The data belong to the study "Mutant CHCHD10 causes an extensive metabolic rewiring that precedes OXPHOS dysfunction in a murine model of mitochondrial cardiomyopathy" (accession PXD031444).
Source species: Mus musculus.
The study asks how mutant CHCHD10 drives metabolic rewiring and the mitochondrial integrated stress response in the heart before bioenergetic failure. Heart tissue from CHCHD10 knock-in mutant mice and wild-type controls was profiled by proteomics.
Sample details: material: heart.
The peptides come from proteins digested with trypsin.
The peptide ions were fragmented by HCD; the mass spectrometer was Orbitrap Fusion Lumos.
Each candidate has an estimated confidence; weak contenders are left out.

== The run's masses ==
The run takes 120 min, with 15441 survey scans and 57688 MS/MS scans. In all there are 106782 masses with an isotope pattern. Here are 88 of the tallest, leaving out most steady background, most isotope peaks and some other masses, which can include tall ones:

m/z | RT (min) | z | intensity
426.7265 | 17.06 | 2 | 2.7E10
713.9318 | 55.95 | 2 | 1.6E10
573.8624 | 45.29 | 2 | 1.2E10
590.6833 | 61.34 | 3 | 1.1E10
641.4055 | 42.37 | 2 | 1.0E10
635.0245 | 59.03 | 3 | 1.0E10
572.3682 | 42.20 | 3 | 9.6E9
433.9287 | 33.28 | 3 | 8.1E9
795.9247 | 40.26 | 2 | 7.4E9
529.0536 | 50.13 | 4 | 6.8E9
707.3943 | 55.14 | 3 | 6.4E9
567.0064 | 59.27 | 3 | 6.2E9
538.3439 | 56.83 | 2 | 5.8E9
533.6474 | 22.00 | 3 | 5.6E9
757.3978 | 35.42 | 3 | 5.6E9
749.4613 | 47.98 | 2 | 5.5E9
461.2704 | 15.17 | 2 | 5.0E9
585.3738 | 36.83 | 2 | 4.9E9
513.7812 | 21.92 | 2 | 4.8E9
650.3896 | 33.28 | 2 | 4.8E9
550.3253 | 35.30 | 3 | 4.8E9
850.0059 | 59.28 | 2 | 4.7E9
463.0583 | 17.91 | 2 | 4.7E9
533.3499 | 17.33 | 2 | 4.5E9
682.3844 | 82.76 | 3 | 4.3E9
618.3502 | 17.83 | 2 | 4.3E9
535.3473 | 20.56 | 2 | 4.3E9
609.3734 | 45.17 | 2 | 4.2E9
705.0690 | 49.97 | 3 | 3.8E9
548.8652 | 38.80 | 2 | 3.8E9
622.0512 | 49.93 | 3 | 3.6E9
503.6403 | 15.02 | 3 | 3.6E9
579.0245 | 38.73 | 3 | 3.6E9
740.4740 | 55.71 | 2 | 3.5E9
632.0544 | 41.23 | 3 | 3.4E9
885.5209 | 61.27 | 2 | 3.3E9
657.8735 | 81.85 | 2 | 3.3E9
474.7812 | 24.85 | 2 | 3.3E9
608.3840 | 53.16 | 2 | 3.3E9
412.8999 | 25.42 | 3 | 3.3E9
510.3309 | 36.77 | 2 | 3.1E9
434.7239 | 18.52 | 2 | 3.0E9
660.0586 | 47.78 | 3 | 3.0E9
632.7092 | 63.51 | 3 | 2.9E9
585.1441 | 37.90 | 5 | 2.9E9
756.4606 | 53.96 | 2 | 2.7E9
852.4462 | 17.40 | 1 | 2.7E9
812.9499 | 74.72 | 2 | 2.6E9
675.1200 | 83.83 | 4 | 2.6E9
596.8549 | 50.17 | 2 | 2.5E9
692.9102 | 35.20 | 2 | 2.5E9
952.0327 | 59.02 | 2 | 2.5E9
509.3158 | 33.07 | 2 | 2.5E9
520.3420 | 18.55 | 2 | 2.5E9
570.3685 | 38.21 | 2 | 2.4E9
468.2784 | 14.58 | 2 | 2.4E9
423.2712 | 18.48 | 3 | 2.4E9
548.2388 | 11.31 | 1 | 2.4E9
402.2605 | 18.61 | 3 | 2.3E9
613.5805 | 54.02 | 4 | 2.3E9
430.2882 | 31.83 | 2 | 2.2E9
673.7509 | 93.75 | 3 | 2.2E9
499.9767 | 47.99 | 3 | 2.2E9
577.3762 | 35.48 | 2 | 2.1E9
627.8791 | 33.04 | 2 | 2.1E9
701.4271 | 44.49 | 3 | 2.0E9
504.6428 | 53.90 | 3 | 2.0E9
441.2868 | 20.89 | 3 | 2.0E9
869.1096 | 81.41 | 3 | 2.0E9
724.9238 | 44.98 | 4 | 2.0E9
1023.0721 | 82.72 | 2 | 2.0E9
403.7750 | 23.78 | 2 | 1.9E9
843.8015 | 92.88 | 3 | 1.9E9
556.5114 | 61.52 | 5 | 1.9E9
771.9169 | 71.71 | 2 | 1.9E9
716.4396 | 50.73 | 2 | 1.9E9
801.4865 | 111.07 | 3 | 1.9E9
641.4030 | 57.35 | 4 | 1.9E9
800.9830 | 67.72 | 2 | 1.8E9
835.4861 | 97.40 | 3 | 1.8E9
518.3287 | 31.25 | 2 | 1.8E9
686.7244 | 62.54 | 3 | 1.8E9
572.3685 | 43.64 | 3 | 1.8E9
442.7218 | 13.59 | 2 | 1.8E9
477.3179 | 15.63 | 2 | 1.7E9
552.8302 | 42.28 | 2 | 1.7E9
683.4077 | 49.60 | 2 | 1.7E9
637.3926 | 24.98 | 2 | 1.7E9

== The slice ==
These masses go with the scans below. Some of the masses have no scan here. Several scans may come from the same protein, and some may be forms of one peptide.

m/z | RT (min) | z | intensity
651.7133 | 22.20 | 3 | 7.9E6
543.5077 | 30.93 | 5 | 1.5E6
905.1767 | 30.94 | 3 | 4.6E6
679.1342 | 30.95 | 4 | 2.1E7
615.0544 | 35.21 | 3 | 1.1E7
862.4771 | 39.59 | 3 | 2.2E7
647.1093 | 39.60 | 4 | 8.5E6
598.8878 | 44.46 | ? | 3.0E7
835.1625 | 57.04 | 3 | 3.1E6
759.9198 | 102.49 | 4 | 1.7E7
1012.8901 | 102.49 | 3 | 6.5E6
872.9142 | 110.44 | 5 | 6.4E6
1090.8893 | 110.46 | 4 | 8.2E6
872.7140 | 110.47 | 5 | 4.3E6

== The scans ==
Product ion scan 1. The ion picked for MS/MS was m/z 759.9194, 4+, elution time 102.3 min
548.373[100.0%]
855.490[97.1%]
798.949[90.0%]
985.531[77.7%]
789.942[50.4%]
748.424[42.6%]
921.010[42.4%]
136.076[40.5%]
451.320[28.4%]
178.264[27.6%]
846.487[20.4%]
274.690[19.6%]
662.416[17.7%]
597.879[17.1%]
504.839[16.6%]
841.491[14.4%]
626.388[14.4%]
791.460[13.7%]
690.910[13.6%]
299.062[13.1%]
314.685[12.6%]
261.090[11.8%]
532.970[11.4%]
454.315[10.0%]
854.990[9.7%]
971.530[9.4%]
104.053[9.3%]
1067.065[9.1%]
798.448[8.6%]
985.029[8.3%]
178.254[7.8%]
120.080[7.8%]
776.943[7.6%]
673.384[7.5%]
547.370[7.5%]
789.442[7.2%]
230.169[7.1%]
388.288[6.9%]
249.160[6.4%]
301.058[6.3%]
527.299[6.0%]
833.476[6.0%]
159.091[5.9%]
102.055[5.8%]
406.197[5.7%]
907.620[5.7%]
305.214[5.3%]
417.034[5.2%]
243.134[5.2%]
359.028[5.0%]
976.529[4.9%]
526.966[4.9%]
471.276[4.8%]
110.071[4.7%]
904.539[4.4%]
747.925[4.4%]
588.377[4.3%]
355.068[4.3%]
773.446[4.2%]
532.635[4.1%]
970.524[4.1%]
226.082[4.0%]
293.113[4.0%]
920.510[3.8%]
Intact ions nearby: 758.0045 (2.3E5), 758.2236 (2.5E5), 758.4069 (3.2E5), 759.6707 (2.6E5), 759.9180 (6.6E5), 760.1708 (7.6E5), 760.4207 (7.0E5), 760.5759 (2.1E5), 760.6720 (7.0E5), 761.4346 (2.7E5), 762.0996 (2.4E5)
Suggested sequence: (tmtpro)-K(tmtpro)GITWGEDTLMEYLENPK(tmtpro) (0.99)
Protein: Cytochrome c, somatic (Cycs, P62897)
Interpreted peaks: imm(E) 102.055, imm(M) 104.053, imm(Y) 136.076, imm(W) 159.091, internal LE 243.134, internal ME 261.090, y2²⁺ 274.690, internal EY 293.113, tag ion 305.214, internal EYL 406.197, y1 451.320, b3²⁺ 454.315, b4²⁺ 504.839, y2 548.373, b5²⁺ 597.879, b6²⁺ 626.388, y3 662.416, b7²⁺ 690.910, b8²⁺ 748.424, y4-H2O 773.446, b9-H2O²⁺ 789.942, y4 791.460, b9²⁺ 798.949, b10-H2O²⁺ 846.487, b10²⁺ 855.490, y5 904.539, b3 907.620, b11²⁺ 921.010, b12-H2O²⁺ 976.529, b12²⁺ 985.531, b13²⁺ 1067.065

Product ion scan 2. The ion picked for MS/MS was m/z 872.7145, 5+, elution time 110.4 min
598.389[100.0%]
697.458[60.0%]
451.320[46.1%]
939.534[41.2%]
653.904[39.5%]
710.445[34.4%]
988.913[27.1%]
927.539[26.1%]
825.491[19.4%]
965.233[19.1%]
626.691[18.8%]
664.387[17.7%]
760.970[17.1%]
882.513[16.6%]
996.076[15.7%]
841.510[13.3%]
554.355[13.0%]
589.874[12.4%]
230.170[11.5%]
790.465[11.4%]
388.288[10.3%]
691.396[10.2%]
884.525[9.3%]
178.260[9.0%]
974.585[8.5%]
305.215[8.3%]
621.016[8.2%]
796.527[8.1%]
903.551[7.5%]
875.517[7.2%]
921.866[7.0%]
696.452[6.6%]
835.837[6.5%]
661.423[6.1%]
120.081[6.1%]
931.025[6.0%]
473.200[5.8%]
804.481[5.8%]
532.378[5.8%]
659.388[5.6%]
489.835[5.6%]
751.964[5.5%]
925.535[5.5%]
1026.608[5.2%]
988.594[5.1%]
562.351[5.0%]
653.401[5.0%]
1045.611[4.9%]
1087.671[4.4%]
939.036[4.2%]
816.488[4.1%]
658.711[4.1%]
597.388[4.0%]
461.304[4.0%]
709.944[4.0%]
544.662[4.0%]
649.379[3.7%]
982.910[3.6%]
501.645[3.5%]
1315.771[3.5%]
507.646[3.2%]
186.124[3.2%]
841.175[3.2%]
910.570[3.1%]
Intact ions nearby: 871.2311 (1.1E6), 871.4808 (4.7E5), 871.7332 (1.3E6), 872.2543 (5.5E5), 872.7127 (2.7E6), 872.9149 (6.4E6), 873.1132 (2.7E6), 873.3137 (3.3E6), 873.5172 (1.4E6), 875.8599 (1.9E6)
Suggested sequence: (tmtpro)-QK(tmtpro)LEAQLTENNIVK(tmtpro)EELALLDGSNVVFK(tmtpro) (0.99)
Protein: Prefoldin subunit 6 (Pfdn6, Q03958)
Interpreted peaks: imm(F) 120.081, tag ion 305.215, y1 451.320, b3²⁺ 489.835, internal VK(tmtpro) 532.378, b4²⁺ 554.355, internal K(tmtpro)E 562.351, b5²⁺ 589.874, y2 598.389, b6²⁺ 653.904, internal VK(tmtpro)E 661.423, internal K(tmtpro)EE 691.396, y3 697.458, b7²⁺ 710.445, b8-H2O²⁺ 751.964, b8²⁺ 760.970, internal VK(tmtpro)EE 790.465, y4 796.527, internal K(tmtpro)EEL 804.481, b9-H2O²⁺ 816.488, b9²⁺ 825.491, b14³⁺ 841.510, b10²⁺ 882.513, b15³⁺ 884.525, y5 910.570, b16³⁺ 927.539, b11-NH3²⁺ 931.025, b11²⁺ 939.534, b17³⁺ 965.233, b18³⁺ 988.913, b12²⁺ 996.076, b19³⁺ 1026.608, b13²⁺ 1045.611

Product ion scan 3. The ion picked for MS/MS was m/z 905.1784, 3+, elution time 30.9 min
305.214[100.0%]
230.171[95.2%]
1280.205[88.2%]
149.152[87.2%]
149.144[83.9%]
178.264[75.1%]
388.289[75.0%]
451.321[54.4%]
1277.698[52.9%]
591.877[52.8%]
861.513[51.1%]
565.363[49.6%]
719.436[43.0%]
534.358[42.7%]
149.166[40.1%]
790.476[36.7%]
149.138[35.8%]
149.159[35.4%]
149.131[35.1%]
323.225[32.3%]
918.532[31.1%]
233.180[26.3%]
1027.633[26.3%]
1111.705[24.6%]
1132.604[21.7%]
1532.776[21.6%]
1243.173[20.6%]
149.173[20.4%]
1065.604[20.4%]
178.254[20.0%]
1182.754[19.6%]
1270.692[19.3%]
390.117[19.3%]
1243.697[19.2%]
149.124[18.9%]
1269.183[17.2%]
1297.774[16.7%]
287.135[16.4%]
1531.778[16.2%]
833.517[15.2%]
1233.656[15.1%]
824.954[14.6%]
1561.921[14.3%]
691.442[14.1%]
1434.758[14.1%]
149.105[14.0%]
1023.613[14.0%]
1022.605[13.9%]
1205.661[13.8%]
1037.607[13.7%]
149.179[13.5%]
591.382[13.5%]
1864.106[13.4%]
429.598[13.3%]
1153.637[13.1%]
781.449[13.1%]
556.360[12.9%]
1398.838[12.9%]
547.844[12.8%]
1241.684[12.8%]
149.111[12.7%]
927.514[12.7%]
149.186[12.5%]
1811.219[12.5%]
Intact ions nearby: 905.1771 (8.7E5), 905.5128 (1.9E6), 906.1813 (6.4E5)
Suggested sequence: K(tmtpro)TGQAAGFSYTDANK(tmtpro)NK(tmtpro) (0.99)
Protein: Cytochrome c, somatic (Cycs, P62897)
Interpreted peaks: internal TGQ 287.135, tag ion 305.214, y1 451.321, b2 534.358, y4-NH3²⁺ 547.844, y4²⁺ 556.360, y2 565.363, b3 591.382, y5²⁺ 591.877, a4 691.442, b4 719.436, y8²⁺ 781.449, b5 790.476, y9²⁺ 824.954, a6 833.517, b6 861.513, b7 918.532, a8 1037.607, b8 1065.604, y4 1111.705, y16-NH3²⁺ 1132.604, y5 1182.754, y6 1297.774, y7 1398.838, b12 1531.778, b12 M+1 1532.776

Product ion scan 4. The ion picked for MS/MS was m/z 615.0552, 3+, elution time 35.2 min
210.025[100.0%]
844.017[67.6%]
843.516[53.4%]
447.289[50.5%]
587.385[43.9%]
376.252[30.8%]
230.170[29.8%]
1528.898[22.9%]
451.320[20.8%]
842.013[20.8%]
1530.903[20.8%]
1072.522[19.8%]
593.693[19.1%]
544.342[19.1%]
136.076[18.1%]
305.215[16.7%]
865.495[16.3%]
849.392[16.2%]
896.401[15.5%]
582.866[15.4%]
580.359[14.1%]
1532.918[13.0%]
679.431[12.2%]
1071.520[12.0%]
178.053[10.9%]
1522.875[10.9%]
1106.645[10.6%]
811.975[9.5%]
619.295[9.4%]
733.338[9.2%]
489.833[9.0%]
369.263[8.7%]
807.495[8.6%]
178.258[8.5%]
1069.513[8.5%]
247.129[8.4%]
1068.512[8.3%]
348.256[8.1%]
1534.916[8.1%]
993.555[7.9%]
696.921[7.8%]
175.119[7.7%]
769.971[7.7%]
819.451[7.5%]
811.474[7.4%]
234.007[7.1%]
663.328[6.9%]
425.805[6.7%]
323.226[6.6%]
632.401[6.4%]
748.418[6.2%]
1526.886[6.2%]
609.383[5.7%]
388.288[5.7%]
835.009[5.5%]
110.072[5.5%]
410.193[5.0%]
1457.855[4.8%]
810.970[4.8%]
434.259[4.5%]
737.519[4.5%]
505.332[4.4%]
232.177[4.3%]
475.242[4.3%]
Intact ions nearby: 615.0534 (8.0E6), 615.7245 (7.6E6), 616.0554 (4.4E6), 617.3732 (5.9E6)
Suggested sequence: (tmtpro)-K(tmtpro)LQGEVEK(tmtpro) (0.99)
Protein: Prefoldin subunit 6 (Pfdn6, Q03958)
Interpreted peaks: tag ion 305.215, b1²⁺ 369.263, b2²⁺ 425.805, y1 451.320, b3²⁺ 489.833, y2 580.359, b5²⁺ 582.866, precursor-NH3³⁺ 609.383, b6²⁺ 632.401, y3 679.431, b7²⁺ 696.921, b1 737.519, y5 865.495, y6 993.555, y7 1106.645

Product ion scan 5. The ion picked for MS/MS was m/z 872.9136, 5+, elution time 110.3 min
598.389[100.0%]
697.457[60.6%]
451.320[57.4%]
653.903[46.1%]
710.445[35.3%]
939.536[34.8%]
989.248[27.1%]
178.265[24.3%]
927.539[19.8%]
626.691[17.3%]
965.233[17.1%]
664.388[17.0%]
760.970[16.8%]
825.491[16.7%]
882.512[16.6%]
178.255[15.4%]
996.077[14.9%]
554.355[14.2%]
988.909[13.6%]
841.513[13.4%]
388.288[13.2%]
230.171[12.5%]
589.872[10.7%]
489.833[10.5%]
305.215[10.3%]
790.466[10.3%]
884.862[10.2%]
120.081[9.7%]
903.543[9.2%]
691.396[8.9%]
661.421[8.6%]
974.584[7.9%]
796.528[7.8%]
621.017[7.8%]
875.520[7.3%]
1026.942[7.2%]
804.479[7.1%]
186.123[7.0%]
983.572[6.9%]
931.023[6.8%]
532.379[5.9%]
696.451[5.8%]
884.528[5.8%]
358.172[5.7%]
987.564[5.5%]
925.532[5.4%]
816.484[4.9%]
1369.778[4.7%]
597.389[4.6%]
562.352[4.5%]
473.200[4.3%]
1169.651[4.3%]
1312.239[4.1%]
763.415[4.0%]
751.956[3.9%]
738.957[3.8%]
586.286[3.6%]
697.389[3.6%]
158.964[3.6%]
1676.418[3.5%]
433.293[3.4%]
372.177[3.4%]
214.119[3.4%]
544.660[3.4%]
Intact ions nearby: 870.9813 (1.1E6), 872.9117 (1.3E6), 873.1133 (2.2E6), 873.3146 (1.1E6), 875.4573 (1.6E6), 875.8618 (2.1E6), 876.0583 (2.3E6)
Suggested sequence: (tmtpro)-QK(tmtpro)LEAQLTENNIVK(tmtpro)EELALLDGSNVVFK(tmtpro) selected as M+1 (0.99)
Protein: Prefoldin subunit 6 (Pfdn6, Q03958)
Interpreted peaks: imm(F) 120.081, internal NV-CO 186.123, internal NV 214.119, tag ion 305.215, internal GSNV 358.172, internal EEL 372.177, b2²⁺ 433.293, y1 451.320, b3²⁺ 489.833, internal VK(tmtpro) 532.379, b4²⁺ 554.355, internal K(tmtpro)E 562.352, b5²⁺ 589.872, y2 598.389, b6²⁺ 653.903, internal VK(tmtpro)E 661.421, internal K(tmtpro)EE 691.396, y3 697.457, b7²⁺ 710.445, b8²⁺ 760.970, internal VK(tmtpro)EE 790.466, y4 796.528, internal K(tmtpro)EEL 804.479, b9-H2O²⁺ 816.484, b9²⁺ 825.491, b14³⁺ 841.513, b10²⁺ 882.512, b15³⁺ 884.528, b15³⁺ M+1 884.862, b16³⁺ 927.539, b11-NH3²⁺ 931.023, b11²⁺ 939.536, b17³⁺ 965.233, b12-NH3²⁺ 987.564, b18³⁺ 988.909, b18³⁺ M+1 989.248, b12²⁺ 996.077, y8 1169.651

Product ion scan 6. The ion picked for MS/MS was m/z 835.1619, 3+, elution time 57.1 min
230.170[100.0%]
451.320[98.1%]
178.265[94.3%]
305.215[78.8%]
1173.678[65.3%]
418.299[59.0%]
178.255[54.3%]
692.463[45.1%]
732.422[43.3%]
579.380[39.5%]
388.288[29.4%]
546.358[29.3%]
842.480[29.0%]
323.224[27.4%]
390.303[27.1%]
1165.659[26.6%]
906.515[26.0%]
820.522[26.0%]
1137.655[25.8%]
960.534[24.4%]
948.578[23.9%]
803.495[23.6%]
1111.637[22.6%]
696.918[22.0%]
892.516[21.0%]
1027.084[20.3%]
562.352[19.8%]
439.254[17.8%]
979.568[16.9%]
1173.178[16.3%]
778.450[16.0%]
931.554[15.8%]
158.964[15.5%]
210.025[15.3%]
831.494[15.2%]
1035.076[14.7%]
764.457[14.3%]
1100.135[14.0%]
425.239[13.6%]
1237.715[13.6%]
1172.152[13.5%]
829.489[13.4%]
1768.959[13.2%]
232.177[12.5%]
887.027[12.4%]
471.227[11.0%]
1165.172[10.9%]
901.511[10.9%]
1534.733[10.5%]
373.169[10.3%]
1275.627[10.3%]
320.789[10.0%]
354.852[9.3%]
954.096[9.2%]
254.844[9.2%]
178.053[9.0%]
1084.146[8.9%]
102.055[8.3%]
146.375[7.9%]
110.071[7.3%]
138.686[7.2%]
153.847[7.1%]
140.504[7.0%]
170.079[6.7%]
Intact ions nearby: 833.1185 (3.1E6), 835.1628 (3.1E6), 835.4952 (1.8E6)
Suggested sequence: (tmtpro)-LQGEVEK(tmtpro)YQQLQK(tmtpro) (0.99)
Protein: Prefoldin subunit 6 (Pfdn6, Q03958)
Interpreted peaks: imm(E) 102.055, tag ion 305.215, a1 390.303, b1 418.299, y1 451.320, b2 546.358, y2-NH3 562.352, y2 579.380, y3 692.463, b7²⁺ 696.918, b4 732.422, b8²⁺ 778.450, y4-NH3 803.495, y4 820.522, precursor-NH3³⁺ 829.489, b5 831.494, b9²⁺ 842.480, b10²⁺ 906.515, y5-NH3 931.554, y5 948.578, b6 960.534, y11²⁺ 979.568, b12²⁺ 1027.084, y12-NH3²⁺ 1035.076, y6 1111.637

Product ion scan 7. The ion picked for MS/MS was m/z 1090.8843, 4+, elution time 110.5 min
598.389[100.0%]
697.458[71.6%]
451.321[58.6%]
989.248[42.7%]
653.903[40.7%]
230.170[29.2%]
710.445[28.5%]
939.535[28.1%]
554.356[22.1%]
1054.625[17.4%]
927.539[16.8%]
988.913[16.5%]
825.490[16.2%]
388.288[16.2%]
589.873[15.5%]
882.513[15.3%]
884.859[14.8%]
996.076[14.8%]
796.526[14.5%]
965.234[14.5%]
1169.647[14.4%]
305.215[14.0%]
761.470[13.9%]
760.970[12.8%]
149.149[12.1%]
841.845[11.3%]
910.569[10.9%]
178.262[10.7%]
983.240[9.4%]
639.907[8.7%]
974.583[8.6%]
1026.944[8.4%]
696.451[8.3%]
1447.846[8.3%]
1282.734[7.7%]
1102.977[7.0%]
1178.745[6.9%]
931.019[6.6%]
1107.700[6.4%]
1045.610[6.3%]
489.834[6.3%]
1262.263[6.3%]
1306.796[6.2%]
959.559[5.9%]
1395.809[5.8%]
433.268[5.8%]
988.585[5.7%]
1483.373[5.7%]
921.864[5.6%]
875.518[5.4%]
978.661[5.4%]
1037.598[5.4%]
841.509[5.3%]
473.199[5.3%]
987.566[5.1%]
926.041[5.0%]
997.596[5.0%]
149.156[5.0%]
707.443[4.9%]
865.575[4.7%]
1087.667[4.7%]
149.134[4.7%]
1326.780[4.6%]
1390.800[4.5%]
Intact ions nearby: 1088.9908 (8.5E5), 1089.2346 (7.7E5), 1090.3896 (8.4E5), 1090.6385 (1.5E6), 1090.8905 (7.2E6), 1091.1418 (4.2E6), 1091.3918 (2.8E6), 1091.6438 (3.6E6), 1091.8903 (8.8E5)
Suggested sequence: (tmtpro)-QK(tmtpro)LEAQLTENNIVK(tmtpro)EELALLDGSNVVFK(tmtpro) selected as M+1 (0.30)
Protein: Prefoldin subunit 6 (Pfdn6, Q03958), if the peptide is right
Interpreted peaks: tag ion 305.215, y1 451.321, b3²⁺ 489.834, b4²⁺ 554.356, b5²⁺ 589.873, y2 598.389, b6²⁺ 653.903, y3 697.458, b7²⁺ 710.445, b8²⁺ 760.970, b8²⁺ M+1 761.470, y4 796.526, b9²⁺ 825.490, b14³⁺ 841.509, b14³⁺ M+1 841.845, b2 865.575, b10²⁺ 882.513, y5 910.569, b16³⁺ 927.539, b11-NH3²⁺ 931.019, b11²⁺ 939.535, b17³⁺ 965.234, b3 978.661, b12-NH3²⁺ 987.566, b18³⁺ 988.913, b18³⁺ M+1 989.248, b12²⁺ 996.076, y6 997.596, y7-NH3 1037.598, b13²⁺ 1045.610, y7 1054.625, b4 1107.700, y8 1169.647, b5 1178.745, y9 1282.734, b6 1306.796, b16²⁺ 1390.800, y10 1395.809

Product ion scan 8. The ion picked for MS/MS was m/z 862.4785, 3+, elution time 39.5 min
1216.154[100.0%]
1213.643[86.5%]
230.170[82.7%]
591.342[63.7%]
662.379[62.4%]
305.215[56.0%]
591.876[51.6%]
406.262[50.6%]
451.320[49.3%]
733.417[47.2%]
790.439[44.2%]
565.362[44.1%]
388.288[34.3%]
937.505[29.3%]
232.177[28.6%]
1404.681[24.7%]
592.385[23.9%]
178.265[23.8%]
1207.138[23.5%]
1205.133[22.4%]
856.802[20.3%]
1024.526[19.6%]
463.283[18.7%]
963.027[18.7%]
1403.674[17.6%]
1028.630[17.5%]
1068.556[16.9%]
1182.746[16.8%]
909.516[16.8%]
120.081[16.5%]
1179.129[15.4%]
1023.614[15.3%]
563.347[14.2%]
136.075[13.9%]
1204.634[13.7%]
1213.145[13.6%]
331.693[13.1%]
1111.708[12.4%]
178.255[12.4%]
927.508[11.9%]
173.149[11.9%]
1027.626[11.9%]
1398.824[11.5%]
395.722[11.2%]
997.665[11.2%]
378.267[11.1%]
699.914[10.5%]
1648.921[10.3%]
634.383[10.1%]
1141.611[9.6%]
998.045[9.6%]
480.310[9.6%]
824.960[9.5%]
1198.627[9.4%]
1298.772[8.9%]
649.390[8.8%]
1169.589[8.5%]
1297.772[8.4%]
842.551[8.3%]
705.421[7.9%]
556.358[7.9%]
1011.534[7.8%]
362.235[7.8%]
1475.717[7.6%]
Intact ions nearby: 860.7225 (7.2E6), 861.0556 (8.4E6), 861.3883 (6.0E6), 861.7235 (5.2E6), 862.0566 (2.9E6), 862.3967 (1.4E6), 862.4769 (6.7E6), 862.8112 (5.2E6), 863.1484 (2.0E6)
Against scan 3, this peptide measures about 128.10 Da lighter. Shared peaks include scan 3's y2, y4, y4²⁺, y5, y5²⁺, y6, y7 and y9²⁺. Moved by the same mass: that scan's b2 to 406.262 (b1 here), b3 to 463.283 (b2 here), b4 to 591.342 (b3 here), b5 to 662.379 (b4 here), b6 to 733.417 (b5 here).
Suggested sequence: (tmtpro)-TGQAAGFSYTDANK(tmtpro)NK(tmtpro) (0.99)
Protein: Cytochrome c, somatic (Cycs, P62897)
Interpreted peaks: imm(F) 120.081, imm(Y) 136.075, tag ion 305.215, a1 378.267, b1 406.262, y1 451.320, b2 463.283, y4²⁺ 556.358, a3 563.347, y2 565.362, b3 591.342, y5²⁺ 591.876, a4 634.383, y6²⁺ 649.390, b4 662.379, y7²⁺ 699.914, a5 705.421, b5 733.417, b6 790.439, y9²⁺ 824.960, precursor-NH3³⁺ 856.802, a7 909.516, b7 937.505, y3 997.665, y13²⁺ 998.045, y4 1111.708, b9-H2O 1169.589, y5 1182.746, y6 1297.772, y6 M+1 1298.772, y7 1398.824, b11 1403.674, b11 M+1 1404.681, y9 1648.921

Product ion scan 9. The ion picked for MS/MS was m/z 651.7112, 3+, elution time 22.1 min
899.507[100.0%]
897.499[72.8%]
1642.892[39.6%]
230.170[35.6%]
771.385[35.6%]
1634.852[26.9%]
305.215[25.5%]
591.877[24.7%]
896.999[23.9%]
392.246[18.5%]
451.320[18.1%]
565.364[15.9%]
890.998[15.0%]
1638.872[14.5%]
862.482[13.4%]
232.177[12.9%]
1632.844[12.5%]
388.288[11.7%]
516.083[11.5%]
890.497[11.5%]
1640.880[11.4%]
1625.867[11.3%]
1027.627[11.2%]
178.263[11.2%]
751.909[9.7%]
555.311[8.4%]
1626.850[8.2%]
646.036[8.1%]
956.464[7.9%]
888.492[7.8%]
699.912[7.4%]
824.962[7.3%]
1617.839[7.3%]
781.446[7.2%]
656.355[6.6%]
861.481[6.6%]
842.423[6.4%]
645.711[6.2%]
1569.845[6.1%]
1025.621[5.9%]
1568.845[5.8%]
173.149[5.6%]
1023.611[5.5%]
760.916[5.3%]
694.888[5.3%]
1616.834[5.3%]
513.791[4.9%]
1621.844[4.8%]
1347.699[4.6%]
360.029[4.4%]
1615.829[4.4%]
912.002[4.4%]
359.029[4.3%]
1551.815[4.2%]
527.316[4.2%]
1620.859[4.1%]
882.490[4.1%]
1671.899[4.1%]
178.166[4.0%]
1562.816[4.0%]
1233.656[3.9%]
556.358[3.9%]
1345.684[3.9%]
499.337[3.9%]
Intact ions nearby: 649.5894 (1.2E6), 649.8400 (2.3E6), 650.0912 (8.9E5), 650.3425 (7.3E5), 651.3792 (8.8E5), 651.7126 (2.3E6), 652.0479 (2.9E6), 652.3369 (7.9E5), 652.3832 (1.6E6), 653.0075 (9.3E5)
Compared with scan 8, the neutral mass is about 632.30 Da lighter. The peaks in common include scan 8's y1, y2, y4²⁺, y5²⁺ and y7²⁺. Moved by the same mass: that scan's b11 to 771.385 (b4 here).
Suggested sequence: (tmtpro)-SYTDANK(tmtpro)NK(tmtpro) (0.99)
Protein: Cytochrome c, somatic (Cycs, P62897) (or a close relative)
Interpreted peaks: tag ion 305.215, b1 392.246, y1 451.320, y3²⁺ 499.337, a2 527.316, b2 555.311, y4²⁺ 556.358, y2 565.364, y5²⁺ 591.877, precursor-H2O³⁺ 645.711, precursor-NH3³⁺ 646.036, b3 656.355, b7²⁺ 694.888, y7²⁺ 699.912, b8²⁺ 751.909, b4 771.385, y8²⁺ 781.446, b5 842.423, b6 956.464

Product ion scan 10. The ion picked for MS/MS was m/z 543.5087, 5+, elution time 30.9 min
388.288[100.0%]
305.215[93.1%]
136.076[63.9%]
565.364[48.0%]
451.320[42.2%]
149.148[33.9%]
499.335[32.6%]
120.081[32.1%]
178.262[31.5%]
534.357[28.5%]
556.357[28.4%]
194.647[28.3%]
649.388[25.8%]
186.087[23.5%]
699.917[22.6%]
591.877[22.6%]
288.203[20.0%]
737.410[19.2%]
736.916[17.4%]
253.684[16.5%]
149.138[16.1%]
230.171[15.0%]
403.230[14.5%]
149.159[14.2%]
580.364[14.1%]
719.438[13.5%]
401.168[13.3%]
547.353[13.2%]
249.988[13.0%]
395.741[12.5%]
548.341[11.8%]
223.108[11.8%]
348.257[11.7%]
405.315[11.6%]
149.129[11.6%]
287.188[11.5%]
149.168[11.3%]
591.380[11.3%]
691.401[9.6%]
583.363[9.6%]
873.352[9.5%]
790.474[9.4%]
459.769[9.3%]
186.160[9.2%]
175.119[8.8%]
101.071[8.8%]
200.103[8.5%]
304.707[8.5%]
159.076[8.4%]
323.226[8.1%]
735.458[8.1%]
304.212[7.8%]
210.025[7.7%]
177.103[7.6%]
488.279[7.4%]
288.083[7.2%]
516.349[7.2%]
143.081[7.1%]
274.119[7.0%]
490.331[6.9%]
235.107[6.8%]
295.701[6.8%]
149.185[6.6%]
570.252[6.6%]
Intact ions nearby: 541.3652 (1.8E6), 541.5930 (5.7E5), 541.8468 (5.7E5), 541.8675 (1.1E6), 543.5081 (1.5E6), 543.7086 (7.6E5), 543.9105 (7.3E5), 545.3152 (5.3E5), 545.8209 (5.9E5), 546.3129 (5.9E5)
The same neutral mass as scan 3, in a different charge state and at about the same time. The peaks in common include that scan's b2, b3, b4, b5, y1, y2, y4²⁺ and y5²⁺.
Suggested sequence: K(tmtpro)TGQAAGFSYTDANK(tmtpro)NK(tmtpro) (0.95)
Protein: Cytochrome c, somatic (Cycs, P62897)
Interpreted peaks: imm(Q) 101.071, imm(F) 120.081, imm(Y) 136.076, internal AAG 200.103, b3-H2O²⁺ 287.188, tag ion 305.215, b5²⁺ 395.741, a1 405.315, y1 451.320, b7²⁺ 459.769, y3²⁺ 499.335, b2-H2O 516.349, b2 534.357, y2-H2O 547.353, y2-NH3 548.341, y4²⁺ 556.357, y2 565.364, y5-NH3²⁺ 583.363, b3 591.380, y5²⁺ 591.877, y6²⁺ 649.388, y7-NH3²⁺ 691.401, y7²⁺ 699.917, b4 719.438, b5 790.474

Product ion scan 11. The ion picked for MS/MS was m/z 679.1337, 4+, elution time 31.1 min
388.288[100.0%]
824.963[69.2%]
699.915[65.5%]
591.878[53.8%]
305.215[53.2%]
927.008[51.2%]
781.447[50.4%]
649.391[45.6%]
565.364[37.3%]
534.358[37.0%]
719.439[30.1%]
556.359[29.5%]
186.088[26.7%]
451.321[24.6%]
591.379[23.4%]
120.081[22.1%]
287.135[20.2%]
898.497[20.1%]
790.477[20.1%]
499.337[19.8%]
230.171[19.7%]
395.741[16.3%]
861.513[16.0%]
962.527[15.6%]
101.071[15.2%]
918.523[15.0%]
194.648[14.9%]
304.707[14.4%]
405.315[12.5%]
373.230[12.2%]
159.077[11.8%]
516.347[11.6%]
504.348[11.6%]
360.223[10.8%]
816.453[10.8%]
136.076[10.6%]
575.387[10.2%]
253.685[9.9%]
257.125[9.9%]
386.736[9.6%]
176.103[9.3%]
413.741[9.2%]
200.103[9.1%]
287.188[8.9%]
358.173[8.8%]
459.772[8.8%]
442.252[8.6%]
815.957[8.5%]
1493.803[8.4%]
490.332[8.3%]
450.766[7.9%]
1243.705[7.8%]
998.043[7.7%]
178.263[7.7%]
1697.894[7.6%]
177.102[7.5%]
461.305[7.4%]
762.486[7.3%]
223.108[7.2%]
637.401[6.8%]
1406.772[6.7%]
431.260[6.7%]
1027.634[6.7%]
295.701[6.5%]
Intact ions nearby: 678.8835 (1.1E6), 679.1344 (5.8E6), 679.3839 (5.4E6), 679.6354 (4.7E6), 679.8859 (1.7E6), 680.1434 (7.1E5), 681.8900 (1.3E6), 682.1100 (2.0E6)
The same neutral mass as scan 10, at another charge and at about the same time. Recurring here: scan 10's b7²⁺, y1, y2, y3²⁺, y4²⁺, y5²⁺, y6²⁺ and y7²⁺.
Suggested sequence: K(tmtpro)TGQAAGFSYTDANK(tmtpro)NK(tmtpro) (0.99)
Protein: Cytochrome c, somatic (Cycs, P62897)
Interpreted peaks: imm(Q) 101.071, imm(F) 120.081, imm(Y) 136.076, internal TG 159.077, internal GQ 186.088, internal QA 200.103, internal GQA 257.125, internal TGQ 287.135, b3-H2O²⁺ 287.188, tag ion 305.215, internal TGQA 358.173, b4²⁺ 360.223, b5-H2O²⁺ 386.736, b5²⁺ 395.741, a1 405.315, b6²⁺ 431.260, b7-H2O²⁺ 450.766, y1 451.321, b7²⁺ 459.772, y3²⁺ 499.337, b2-H2O 516.347, b2 534.358, y4²⁺ 556.359, y2 565.364, b3 591.379, y5²⁺ 591.878, y6²⁺ 649.391, y7²⁺ 699.915, b4 719.439, a5 762.486, y8²⁺ 781.447, b5 790.477, y9-H2O²⁺ 815.957, y9-NH3²⁺ 816.453, y9²⁺ 824.963, b6 861.513, y10²⁺ 898.497, y11²⁺ 927.008, y12²⁺ 962.527, y13²⁺ 998.043

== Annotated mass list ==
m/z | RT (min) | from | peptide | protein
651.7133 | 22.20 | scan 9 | (tmtpro)-SYTDANK(tmtpro)NK(tmtpro) | Cycs (or a close relative)
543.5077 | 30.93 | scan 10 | K(tmtpro)TGQAAGFSYTDANK(tmtpro)NK(tmtpro) | Cycs
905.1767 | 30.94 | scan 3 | K(tmtpro)TGQAAGFSYTDANK(tmtpro)NK(tmtpro) | Cycs
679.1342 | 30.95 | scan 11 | K(tmtpro)TGQAAGFSYTDANK(tmtpro)NK(tmtpro) | Cycs
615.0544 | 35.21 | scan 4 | (tmtpro)-K(tmtpro)LQGEVEK(tmtpro) | Pfdn6
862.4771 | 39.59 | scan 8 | (tmtpro)-TGQAAGFSYTDANK(tmtpro)NK(tmtpro) | Cycs
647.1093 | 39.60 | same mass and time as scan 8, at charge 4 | (tmtpro)-TGQAAGFSYTDANK(tmtpro)NK(tmtpro) | Cycs
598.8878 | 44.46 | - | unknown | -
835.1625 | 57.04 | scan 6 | (tmtpro)-LQGEVEK(tmtpro)YQQLQK(tmtpro) | Pfdn6
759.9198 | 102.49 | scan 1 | (tmtpro)-K(tmtpro)GITWGEDTLMEYLENPK(tmtpro) | Cycs
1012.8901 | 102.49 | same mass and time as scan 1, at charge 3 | (tmtpro)-K(tmtpro)GITWGEDTLMEYLENPK(tmtpro) | Cycs
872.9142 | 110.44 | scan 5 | (tmtpro)-QK(tmtpro)LEAQLTENNIVK(tmtpro)EELALLDGSNVVFK(tmtpro) selected as M+1 | Pfdn6
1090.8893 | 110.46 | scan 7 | (tmtpro)-QK(tmtpro)LEAQLTENNIVK(tmtpro)EELALLDGSNVVFK(tmtpro) selected as M+1 (only a guess) | Pfdn6, if the peptide is right
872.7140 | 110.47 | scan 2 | (tmtpro)-QK(tmtpro)LEAQLTENNIVK(tmtpro)EELALLDGSNVVFK(tmtpro) | Pfdn6

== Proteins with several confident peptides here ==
- Scans 1, 3, 8, 9, 10 and 11: 4 peptides of Cytochrome c, somatic (Cycs, P62897). These scans cover residues 40-73 of its 105 residues. 1 of the peptides could also come from a close relative.
- Scans 2, 4, 5 and 6: 3 peptides of Prefoldin subunit 6 (Pfdn6, Q03958). These scans cover residues 8-21 and 31-58 of its 127 residues. Scan 7 may belong here too.